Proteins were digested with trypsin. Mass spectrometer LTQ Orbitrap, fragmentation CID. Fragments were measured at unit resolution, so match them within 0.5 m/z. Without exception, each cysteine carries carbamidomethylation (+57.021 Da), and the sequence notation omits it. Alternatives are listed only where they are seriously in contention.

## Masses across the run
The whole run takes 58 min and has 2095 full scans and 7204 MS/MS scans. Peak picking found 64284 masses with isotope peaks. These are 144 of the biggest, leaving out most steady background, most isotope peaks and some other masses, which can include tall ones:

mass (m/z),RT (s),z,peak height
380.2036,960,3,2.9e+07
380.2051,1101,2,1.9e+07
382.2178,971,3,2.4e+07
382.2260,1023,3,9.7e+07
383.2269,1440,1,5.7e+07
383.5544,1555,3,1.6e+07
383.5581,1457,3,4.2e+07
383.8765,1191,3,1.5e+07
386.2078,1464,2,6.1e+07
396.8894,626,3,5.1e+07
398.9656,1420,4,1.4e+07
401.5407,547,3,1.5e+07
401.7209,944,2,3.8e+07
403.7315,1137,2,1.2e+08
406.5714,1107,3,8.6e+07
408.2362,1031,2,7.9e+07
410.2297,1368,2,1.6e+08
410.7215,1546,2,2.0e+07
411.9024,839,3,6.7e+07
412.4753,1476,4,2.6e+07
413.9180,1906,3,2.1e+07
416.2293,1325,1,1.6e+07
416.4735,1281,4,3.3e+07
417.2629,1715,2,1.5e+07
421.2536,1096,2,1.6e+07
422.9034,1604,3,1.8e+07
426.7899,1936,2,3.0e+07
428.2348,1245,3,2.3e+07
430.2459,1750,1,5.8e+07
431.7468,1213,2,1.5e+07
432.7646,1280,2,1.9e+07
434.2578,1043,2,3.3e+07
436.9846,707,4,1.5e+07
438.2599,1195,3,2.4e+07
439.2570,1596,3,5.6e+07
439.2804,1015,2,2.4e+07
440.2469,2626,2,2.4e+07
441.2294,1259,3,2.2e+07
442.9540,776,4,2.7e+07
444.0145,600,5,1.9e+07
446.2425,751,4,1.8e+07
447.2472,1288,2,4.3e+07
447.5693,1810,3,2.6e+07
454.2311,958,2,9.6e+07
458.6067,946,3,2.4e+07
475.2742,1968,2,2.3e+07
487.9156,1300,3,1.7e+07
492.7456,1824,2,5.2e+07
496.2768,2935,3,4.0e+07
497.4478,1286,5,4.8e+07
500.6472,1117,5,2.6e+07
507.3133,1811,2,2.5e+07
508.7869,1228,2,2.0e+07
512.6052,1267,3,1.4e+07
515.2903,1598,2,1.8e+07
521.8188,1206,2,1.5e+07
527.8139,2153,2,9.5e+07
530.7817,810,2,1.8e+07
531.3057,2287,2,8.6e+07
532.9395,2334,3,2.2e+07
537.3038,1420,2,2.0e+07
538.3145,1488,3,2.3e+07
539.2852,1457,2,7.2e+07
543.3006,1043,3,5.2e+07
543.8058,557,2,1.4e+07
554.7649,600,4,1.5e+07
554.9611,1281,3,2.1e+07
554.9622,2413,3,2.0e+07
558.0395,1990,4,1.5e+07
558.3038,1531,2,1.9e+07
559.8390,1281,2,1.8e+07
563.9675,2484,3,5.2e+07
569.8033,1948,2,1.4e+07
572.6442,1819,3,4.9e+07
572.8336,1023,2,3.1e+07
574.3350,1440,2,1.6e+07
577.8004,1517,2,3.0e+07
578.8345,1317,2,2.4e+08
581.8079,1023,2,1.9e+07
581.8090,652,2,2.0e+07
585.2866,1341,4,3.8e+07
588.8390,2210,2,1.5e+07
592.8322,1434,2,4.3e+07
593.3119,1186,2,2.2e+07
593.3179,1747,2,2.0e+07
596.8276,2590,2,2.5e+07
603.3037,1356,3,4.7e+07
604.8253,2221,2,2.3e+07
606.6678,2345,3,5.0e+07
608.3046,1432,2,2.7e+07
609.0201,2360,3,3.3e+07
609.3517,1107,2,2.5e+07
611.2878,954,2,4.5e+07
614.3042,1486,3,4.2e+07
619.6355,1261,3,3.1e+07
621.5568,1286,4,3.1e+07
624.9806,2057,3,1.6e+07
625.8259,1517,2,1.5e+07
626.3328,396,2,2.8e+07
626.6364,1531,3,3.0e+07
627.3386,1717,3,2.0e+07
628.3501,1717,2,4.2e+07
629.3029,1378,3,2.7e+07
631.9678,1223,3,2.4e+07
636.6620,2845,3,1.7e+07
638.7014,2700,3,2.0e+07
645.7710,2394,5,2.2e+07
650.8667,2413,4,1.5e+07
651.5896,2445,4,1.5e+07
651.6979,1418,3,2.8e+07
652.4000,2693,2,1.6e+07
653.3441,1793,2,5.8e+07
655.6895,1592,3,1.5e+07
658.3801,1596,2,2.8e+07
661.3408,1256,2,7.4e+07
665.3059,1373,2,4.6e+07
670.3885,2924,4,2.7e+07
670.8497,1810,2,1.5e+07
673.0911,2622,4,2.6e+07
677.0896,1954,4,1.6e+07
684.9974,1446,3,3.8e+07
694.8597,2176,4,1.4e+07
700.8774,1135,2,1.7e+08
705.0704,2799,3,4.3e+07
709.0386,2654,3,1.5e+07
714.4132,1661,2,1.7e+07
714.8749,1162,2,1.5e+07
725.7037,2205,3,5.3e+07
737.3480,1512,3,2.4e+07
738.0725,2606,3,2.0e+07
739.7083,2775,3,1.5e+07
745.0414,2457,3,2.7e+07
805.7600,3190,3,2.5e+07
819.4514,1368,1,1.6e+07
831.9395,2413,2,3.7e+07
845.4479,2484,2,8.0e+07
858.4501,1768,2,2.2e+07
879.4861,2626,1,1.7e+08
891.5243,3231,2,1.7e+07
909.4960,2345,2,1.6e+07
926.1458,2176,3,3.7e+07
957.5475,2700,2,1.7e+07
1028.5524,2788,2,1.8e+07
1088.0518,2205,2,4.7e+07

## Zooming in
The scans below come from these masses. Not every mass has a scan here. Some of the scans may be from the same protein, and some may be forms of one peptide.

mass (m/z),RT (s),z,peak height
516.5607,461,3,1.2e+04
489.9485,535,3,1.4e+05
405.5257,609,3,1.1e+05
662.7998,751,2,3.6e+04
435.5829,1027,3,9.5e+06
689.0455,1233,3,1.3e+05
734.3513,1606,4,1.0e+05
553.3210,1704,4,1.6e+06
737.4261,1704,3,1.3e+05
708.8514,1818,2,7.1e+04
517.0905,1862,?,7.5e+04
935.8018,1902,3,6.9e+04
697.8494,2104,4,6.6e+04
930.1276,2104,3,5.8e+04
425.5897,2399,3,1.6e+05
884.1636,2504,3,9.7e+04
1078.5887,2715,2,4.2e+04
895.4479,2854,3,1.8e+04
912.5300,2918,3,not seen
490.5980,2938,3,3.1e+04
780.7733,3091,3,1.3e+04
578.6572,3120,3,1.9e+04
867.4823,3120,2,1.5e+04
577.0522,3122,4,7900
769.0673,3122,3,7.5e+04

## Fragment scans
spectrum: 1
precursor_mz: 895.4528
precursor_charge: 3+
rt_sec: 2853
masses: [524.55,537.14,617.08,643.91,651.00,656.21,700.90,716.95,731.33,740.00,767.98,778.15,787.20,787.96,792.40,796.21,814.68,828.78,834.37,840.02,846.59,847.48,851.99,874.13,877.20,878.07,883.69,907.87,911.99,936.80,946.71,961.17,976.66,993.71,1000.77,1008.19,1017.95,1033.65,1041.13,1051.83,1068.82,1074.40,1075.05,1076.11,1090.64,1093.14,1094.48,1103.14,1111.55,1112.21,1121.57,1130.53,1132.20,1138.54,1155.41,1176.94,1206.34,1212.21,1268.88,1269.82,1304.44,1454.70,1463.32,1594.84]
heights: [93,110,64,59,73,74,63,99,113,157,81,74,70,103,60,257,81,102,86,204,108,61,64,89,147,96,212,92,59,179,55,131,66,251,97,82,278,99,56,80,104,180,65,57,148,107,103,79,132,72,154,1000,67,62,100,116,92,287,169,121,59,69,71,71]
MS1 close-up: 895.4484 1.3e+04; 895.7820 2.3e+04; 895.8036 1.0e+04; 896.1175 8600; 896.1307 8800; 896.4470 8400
Hits:
* M(ox)IAM(ox)KNATDNAGDLISDLQLIYNK, probability 99%
Annotation:
537.14: y4
740.00: b14²⁺
792.40: b7
796.21: b15²⁺
840.02: b16²⁺
846.59: y23³⁺
1017.95: b19²⁺
1074.40: b20²⁺
1094.48: a10 or y20-H2O²⁺
1176.94: y21²⁺

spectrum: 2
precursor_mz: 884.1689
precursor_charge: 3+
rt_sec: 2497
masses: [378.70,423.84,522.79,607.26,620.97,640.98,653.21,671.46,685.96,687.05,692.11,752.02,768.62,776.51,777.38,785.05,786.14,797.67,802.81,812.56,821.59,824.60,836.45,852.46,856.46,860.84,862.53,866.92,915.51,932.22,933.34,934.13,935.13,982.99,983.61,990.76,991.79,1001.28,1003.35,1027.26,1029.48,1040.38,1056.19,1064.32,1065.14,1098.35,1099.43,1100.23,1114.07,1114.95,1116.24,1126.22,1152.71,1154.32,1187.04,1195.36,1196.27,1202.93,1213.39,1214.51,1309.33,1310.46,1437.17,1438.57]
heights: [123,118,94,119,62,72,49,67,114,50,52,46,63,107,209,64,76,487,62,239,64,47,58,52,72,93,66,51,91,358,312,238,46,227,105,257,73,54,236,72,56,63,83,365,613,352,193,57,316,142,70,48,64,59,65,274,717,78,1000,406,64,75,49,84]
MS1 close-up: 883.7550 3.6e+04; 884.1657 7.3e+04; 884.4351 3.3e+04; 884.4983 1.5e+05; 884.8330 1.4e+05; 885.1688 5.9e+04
Hits:
* FLYVYVNKAPNKPLAPLEAEFVK, probability 99%
Annotation:
423.84: b3
607.26: y11²⁺
685.96: b5
687.05: b5 M+1
777.38: y14²⁺
785.05: b6
797.67: y21³⁺
812.56: y15²⁺
932.22: y8
982.99: y18²⁺
1003.35: y9
1027.26: b8
1029.48: b18²⁺
1064.32: y19²⁺
1065.14: b19²⁺
1098.35: b9
1099.43: b9 M+1
1114.07: y20²⁺
1116.24: y10
1195.36: b10
1202.93: b21²⁺
1213.39: y11
1214.51: y11 M+1
1309.33: b11
1438.57: y13-NH3

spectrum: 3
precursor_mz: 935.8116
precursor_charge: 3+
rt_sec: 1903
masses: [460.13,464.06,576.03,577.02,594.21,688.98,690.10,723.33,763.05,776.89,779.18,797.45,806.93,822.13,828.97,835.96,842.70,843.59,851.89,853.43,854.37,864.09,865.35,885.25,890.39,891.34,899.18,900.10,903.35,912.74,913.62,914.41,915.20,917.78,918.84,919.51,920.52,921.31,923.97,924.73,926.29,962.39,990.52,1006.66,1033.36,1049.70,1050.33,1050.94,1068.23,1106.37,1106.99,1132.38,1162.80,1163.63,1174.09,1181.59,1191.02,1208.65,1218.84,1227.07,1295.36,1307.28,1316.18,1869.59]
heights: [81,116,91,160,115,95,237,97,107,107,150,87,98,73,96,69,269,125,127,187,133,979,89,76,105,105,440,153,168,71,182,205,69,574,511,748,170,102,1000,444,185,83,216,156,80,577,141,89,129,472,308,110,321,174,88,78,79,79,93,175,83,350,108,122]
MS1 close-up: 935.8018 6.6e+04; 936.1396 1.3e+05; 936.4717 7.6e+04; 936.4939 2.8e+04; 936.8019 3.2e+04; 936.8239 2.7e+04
Hits:
* QSHQIISNASCTTNCLAPVAQVLHR, probability 99%
Annotation:
460.13: y12³⁺ or y8²⁺
594.21: b5
723.33: y6
763.05: b14-H2O²⁺
851.89: b15²⁺
864.09: y23³⁺
890.39: b8-H2O
891.34: b8-NH3
914.41: y16²⁺
919.51: y8
920.52: y8 M+1
962.39: b9-NH3
990.52: y9
1006.66: y18²⁺
1050.33: y19²⁺
1106.37: y20²⁺
1162.80: y21²⁺
1191.02: b22²⁺
1208.65: b11-H2O
1227.07: y22²⁺
1307.28: b24-H2O²⁺
1316.18: b24²⁺

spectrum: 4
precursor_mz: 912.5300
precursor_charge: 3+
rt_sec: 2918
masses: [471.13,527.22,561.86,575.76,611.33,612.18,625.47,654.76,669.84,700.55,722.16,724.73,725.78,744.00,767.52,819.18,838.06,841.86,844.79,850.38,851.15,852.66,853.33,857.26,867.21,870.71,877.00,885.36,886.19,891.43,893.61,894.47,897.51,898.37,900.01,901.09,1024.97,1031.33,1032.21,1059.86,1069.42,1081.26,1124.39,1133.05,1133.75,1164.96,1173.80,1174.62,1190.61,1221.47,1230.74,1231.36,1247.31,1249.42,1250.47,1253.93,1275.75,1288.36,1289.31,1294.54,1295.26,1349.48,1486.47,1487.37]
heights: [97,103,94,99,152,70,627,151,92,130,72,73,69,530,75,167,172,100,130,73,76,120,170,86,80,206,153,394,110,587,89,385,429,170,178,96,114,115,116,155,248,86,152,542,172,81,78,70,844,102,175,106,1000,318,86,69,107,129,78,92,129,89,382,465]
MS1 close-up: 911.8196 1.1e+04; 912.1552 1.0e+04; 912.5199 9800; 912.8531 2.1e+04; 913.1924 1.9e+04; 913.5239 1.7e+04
Hits:
* M(ox)KIVSFNINGLRARPHQLAALIEK, probability 90%
Annotation:
885.36: y8
886.19: y8 M+1
894.47: y16²⁺
1081.26: y19²⁺
1230.74: y22²⁺ or b22²⁺
1275.75: y11
1295.26: b23²⁺ or y23²⁺

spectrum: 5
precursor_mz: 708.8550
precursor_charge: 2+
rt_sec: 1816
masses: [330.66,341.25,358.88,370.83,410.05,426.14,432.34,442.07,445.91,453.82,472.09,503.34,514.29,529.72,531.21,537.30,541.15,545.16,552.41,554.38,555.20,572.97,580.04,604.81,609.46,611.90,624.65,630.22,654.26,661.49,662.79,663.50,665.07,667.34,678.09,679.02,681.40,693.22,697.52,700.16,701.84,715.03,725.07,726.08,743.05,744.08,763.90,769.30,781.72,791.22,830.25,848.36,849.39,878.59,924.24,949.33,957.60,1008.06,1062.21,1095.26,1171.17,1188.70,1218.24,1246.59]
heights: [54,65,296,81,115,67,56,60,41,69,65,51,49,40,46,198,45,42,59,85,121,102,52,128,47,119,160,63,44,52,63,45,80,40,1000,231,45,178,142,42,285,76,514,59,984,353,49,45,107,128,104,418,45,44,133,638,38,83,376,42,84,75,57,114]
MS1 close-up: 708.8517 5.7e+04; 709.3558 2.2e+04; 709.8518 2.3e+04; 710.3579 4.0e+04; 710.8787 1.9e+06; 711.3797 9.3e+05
Hits:
* DLGTDM(ox)ARSVAHK, probability 40%
Annotation:
541.15: y5
697.52: y6
1062.21: b10
1188.70: y11

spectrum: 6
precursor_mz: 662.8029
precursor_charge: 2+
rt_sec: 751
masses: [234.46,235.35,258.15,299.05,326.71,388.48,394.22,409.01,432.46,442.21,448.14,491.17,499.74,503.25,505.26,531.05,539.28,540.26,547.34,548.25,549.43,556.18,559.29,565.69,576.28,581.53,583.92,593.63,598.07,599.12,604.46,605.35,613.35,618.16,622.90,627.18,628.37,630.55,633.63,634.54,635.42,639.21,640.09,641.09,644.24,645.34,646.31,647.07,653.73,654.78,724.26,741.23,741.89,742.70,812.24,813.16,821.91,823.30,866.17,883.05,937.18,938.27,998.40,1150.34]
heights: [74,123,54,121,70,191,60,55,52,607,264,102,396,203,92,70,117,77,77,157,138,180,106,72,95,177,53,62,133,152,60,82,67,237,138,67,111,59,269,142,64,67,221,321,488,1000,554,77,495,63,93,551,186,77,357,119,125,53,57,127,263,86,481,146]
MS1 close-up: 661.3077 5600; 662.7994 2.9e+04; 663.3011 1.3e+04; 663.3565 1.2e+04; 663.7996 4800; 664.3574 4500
Hits:
* YYDAATHDVNR, probability 99%
Annotation:
299.05: a2
442.21: b3 or y8²⁺
499.74: y9²⁺
503.25: y4
583.92: b5
640.09: y5
653.73: prec-H2O²⁺
724.26: y6-NH3
741.23: y6
812.24: y7
813.16: y7 M+1
866.17: y8-NH3
937.18: b8
938.27: b8 M+1
998.40: y9
1150.34: b10

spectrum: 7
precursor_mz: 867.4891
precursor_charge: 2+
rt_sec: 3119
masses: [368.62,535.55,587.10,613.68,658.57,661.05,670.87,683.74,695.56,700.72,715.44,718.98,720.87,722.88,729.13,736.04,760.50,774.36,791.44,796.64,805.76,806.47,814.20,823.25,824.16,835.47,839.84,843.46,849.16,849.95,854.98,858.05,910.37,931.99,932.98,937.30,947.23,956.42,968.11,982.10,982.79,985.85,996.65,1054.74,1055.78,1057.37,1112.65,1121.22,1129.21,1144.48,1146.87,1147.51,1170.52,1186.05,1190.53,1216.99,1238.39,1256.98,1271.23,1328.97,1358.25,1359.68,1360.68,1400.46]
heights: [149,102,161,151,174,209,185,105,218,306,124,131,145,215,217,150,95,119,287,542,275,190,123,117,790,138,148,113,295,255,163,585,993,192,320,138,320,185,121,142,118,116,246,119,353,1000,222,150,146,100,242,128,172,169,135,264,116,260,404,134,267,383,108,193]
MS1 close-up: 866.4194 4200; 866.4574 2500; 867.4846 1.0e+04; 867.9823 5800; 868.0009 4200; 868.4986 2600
Hits:
* YVAETLM(ox)PLILDLAR, probability 99%
Annotation:
587.10: y5
700.72: y12²⁺
824.16: b7
858.05: prec-H2O²⁺
910.37: y8
1057.37: y9
1147.51: b10
1170.52: y10
1400.46: y12

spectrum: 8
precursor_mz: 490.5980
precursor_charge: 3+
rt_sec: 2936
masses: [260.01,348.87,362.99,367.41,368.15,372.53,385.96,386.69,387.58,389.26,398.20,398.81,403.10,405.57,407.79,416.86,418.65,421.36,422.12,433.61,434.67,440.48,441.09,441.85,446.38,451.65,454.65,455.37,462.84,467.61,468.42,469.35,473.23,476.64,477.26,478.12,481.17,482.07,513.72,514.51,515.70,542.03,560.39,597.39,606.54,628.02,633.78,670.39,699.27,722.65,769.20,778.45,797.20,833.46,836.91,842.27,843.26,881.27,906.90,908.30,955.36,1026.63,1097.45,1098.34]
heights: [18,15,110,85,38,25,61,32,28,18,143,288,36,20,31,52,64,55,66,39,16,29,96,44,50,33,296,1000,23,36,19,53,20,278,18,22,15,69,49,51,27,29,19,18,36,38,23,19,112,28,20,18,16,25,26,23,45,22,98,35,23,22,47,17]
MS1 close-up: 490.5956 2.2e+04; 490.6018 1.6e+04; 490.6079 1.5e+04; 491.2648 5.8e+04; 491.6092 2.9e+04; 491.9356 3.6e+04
Hits:
* ASADVAGKPWDPKK, probability 85%
Annotation:
441.09: y7-H2O²⁺ or y7-NH3²⁺
513.72: y9²⁺
1026.63: y9

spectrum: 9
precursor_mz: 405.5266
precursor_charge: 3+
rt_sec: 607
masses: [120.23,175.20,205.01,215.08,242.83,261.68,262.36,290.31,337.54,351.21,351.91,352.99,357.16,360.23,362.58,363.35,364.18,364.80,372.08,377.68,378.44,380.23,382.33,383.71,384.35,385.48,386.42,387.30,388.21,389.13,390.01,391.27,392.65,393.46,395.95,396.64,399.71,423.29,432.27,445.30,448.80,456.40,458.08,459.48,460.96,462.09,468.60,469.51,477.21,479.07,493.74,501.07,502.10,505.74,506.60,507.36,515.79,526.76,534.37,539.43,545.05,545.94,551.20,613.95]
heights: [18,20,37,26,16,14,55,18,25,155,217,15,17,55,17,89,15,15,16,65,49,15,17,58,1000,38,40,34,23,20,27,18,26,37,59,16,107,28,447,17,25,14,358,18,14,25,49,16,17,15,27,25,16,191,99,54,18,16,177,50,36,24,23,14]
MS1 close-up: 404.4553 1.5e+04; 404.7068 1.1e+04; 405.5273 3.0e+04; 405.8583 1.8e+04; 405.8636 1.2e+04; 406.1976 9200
Hits:
* M(ox)GFGSTRAESR, probability 99%
Annotation:
175.20: y1
205.01: b2
351.91: b3 or y6-NH3²⁺
360.23: y6²⁺
399.71: prec-H2O³⁺
432.27: y8²⁺
462.09: y4
505.74: y9²⁺
534.37: y10²⁺

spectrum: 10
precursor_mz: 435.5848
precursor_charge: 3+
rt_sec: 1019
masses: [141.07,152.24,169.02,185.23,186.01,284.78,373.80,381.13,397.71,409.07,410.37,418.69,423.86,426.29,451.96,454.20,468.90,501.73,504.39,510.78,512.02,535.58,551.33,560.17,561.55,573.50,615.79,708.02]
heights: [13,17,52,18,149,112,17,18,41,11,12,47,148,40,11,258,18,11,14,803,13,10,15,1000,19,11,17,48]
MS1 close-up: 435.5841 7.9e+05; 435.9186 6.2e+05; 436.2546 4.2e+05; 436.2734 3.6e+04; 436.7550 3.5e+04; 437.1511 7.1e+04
Hits:
* VSLGPLINAHQR, probability 50%
Annotation:
169.02: b2-H2O
397.71: b8²⁺
454.20: b5
560.17: y10²⁺

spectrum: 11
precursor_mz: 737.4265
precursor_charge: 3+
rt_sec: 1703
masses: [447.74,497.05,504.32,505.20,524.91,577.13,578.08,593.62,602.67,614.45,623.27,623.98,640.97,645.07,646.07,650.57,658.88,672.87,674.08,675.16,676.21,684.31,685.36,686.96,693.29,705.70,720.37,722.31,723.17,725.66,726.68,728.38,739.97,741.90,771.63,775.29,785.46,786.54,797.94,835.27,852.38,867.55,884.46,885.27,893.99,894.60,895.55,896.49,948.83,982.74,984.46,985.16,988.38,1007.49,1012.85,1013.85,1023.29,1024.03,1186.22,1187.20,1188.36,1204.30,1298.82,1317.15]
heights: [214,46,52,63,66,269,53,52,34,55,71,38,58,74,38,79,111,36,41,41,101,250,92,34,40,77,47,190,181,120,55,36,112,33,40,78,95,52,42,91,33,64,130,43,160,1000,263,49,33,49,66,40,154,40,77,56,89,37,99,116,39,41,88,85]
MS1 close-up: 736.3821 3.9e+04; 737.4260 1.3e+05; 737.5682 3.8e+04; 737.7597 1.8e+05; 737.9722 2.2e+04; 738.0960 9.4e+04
Hits:
* QGQEVVVKDGYIPLPAKVAAK, probability 99%
Annotation:
447.74: y9²⁺
504.32: y10²⁺
614.45: y12²⁺
623.27: b6-H2O
658.88: b12²⁺
684.31: y7
685.36: y7 M+1
722.31: b7-H2O
785.46: y15²⁺
835.27: y16²⁺
884.46: y17²⁺
894.60: y9
895.55: y9 M+1
988.38: b19-H2O²⁺ or b19-NH3²⁺
1007.49: y10

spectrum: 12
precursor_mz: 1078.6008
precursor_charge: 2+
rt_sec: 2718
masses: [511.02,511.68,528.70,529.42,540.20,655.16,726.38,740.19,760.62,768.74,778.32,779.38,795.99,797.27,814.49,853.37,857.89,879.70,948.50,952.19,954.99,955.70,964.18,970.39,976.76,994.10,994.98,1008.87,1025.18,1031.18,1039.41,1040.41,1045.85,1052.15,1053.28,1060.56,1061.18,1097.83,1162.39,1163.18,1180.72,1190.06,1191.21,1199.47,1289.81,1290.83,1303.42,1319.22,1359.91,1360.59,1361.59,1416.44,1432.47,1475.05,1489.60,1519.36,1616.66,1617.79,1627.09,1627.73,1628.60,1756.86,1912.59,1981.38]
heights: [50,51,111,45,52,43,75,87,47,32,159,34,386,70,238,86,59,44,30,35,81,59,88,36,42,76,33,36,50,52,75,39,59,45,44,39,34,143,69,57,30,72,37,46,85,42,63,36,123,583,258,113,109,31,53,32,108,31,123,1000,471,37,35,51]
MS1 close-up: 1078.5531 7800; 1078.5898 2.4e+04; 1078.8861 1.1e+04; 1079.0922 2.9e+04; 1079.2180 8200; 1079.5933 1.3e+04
Hits:
* AIGWAIALAVHGAGQQRPPSR, probability 90%
Annotation:
655.16: a7
740.19: y6
778.32: b8-H2O
779.38: b8-H2O M+1
795.99: b8
948.50: b10-H2O
1360.59: y13
1361.59: y13 M+1
1416.44: b15

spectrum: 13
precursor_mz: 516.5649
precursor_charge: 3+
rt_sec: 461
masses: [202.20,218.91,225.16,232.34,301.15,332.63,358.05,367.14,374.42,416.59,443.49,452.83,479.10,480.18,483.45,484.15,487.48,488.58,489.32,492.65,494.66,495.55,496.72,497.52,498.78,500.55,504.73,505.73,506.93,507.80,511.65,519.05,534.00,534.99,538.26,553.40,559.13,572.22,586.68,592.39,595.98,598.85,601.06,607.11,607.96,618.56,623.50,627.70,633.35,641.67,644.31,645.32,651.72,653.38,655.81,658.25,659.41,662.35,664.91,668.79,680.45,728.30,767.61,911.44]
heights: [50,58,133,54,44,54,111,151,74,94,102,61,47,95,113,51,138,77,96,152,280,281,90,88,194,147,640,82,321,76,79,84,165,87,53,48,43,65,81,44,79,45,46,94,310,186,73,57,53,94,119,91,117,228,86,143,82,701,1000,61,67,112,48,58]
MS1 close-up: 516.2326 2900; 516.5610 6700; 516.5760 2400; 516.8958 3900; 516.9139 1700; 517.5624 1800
Hits:
* SHSIGHNSNYM(ox)ER, probability 55%
Annotation:
225.16: b2
367.14: b7²⁺
534.00: y8²⁺
662.35: y11²⁺
728.30: y5

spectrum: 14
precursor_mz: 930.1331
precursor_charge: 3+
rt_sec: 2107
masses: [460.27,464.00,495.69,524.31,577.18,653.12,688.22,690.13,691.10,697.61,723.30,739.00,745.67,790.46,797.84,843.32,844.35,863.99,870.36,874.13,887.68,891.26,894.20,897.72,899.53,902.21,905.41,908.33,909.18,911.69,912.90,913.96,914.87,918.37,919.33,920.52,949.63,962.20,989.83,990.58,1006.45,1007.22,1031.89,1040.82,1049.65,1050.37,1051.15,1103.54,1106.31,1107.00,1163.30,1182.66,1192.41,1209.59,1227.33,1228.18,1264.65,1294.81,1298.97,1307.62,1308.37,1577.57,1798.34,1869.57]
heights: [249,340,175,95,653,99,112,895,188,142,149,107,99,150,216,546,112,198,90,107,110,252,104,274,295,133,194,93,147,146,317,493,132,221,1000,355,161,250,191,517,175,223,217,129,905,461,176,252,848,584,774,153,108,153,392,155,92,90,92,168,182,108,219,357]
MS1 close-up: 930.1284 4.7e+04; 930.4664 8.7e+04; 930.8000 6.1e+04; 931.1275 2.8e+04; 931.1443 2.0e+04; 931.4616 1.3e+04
Compared with scan 3, this peptide measures about 17.04 Da lighter. Recurring here: scan 3's y8, y9, y16²⁺, y18²⁺, y20²⁺, y21²⁺, y22²⁺ and y23³⁺. Moved by the same mass, divided by the ion's charge: scan 3's b5 to 577.18, b15²⁺ to 843.32, b22²⁺ to 1182.66, b24²⁺ to 1307.62.
Hits:
* (pyro)-QSHQIISNASCTTNCLAPVAQVLHR, probability 99%
Annotation:
460.27: y8²⁺
464.00: b4
495.69: y9²⁺
524.31: y4
577.18: b5
690.13: b6
691.10: b6 M+1
723.30: y6
790.46: y14²⁺
843.32: b15²⁺
863.99: y23³⁺
870.36: y15²⁺
891.26: b8
899.53: b16²⁺
913.96: y16²⁺
919.33: y8
920.52: y8 M+1
949.63: y17²⁺
962.20: b9
990.58: y9
1006.45: y18²⁺
1040.82: y19-H2O²⁺
1049.65: y19²⁺
1103.54: y10
1106.31: y20²⁺
1163.30: y21²⁺
1182.66: b22²⁺
1192.41: b11-NH3
1227.33: y22²⁺
1307.62: b24²⁺
1869.57: b17

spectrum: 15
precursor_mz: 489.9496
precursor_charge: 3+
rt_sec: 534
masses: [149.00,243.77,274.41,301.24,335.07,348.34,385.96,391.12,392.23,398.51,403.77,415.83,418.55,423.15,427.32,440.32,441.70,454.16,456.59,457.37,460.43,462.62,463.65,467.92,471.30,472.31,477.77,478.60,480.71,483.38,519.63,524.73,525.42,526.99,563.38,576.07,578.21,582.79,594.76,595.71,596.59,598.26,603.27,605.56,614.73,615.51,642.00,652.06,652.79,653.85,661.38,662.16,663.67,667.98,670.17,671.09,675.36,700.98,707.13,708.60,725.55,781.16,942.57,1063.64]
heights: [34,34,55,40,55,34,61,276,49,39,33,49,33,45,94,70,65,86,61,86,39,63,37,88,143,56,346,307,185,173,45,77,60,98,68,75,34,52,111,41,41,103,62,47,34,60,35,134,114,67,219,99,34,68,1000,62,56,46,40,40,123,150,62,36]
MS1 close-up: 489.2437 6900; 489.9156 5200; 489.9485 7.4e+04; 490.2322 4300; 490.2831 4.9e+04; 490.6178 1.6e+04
Hits:
* KGSATVAKAEAHGLK, probability 99%
Annotation:
427.32: y8²⁺ or b5-H2O
454.16: y4
525.42: y5
598.26: y12²⁺
615.51: b7
642.00: y13²⁺
652.79: b14-H2O²⁺ or b14-NH3²⁺
661.38: b14²⁺ or y14-H2O²⁺
670.17: y14²⁺
725.55: y7 or b8-H2O

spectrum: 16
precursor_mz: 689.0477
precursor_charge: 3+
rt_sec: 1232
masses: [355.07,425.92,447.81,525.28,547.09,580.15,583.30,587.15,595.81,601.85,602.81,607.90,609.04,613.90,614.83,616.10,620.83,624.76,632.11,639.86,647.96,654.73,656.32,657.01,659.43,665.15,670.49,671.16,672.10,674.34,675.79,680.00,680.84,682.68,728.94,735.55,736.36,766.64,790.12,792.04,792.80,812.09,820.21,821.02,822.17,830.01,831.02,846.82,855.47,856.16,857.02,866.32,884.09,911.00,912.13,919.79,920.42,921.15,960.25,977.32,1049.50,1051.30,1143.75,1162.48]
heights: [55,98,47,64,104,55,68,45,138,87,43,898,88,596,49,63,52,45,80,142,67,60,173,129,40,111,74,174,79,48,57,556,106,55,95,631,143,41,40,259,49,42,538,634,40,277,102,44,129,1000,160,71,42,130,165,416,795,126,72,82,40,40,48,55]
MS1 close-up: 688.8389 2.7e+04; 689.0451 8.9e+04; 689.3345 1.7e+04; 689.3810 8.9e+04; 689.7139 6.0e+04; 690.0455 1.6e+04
Hits: no reliable match

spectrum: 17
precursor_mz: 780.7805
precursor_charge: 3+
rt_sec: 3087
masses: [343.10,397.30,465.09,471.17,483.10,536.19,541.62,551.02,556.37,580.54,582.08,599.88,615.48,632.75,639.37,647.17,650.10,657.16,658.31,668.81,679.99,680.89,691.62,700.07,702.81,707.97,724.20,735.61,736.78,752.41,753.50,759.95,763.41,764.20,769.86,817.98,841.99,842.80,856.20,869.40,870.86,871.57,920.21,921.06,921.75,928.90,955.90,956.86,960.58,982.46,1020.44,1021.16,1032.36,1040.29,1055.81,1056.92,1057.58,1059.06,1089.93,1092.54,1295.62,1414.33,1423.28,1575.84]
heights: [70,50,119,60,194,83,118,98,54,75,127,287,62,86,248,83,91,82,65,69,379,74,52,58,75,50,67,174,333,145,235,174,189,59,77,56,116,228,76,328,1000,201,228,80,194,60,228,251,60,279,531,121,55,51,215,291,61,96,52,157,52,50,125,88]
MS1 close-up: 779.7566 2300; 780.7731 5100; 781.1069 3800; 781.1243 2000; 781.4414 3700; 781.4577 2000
Hits:
* TGAAEAVGLVLPELAGKLTGM(ox)AVR, probability 90%
Annotation:
483.10: b6-H2O
582.08: b7-H2O
639.37: b8-H2O
650.10: y6
657.16: b8
679.99: y13²⁺
736.78: y14²⁺
752.41: b9-H2O
763.41: y7
842.80: y16²⁺
869.40: b10
870.86: y17²⁺
955.90: y19²⁺
982.46: b11
1020.44: y20²⁺

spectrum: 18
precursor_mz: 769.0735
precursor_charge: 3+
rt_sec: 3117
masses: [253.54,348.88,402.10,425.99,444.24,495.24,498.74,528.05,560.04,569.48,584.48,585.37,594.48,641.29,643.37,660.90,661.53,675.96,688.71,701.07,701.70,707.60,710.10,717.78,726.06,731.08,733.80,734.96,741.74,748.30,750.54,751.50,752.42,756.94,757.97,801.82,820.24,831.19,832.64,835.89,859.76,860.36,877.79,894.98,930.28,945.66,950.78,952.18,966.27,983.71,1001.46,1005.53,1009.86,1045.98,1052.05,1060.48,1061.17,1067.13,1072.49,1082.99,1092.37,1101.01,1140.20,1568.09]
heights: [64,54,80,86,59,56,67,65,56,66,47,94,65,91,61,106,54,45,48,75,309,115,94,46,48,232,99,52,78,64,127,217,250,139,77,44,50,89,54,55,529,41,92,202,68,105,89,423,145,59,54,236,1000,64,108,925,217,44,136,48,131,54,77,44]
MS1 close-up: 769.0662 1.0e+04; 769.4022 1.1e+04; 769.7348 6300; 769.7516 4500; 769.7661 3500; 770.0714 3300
Hits:
* NATDNAGDLISDLQLIYNKAR, probability 99%
Annotation:
402.10: b4
560.04: y9²⁺
585.37: b12-H2O²⁺
594.48: b12²⁺
660.90: y11²⁺
707.60: y19³⁺
731.08: y20³⁺
859.76: y15²⁺
877.79: y7
952.18: y17²⁺
966.27: b18²⁺
1005.53: y8
1009.86: y18²⁺
1060.48: y19²⁺
1072.49: b11

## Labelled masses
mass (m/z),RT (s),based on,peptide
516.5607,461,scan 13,SHSIGHNSNYM(ox)ER (uncertain)
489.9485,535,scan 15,KGSATVAKAEAHGLK
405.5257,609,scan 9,M(ox)GFGSTRAESR
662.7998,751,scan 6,YYDAATHDVNR
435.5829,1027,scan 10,VSLGPLINAHQR (uncertain)
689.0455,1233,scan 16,unassigned
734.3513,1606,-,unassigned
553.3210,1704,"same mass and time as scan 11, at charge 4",QGQEVVVKDGYIPLPAKVAAK
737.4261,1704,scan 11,QGQEVVVKDGYIPLPAKVAAK
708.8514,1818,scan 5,DLGTDM(ox)ARSVAHK (only a guess)
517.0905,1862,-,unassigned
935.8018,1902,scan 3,QSHQIISNASCTTNCLAPVAQVLHR
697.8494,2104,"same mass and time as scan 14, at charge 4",(pyro)-QSHQIISNASCTTNCLAPVAQVLHR
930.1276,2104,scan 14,(pyro)-QSHQIISNASCTTNCLAPVAQVLHR
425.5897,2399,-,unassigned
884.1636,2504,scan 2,FLYVYVNKAPNKPLAPLEAEFVK
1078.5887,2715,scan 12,AIGWAIALAVHGAGQQRPPSR
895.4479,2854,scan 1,M(ox)IAM(ox)KNATDNAGDLISDLQLIYNK
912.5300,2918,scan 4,M(ox)KIVSFNINGLRARPHQLAALIEK
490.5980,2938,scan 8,ASADVAGKPWDPKK
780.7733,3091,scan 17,TGAAEAVGLVLPELAGKLTGM(ox)AVR
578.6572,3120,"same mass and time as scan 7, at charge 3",YVAETLM(ox)PLILDLAR
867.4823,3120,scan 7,YVAETLM(ox)PLILDLAR
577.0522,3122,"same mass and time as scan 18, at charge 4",NATDNAGDLISDLQLIYNKAR
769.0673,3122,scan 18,NATDNAGDLISDLQLIYNKAR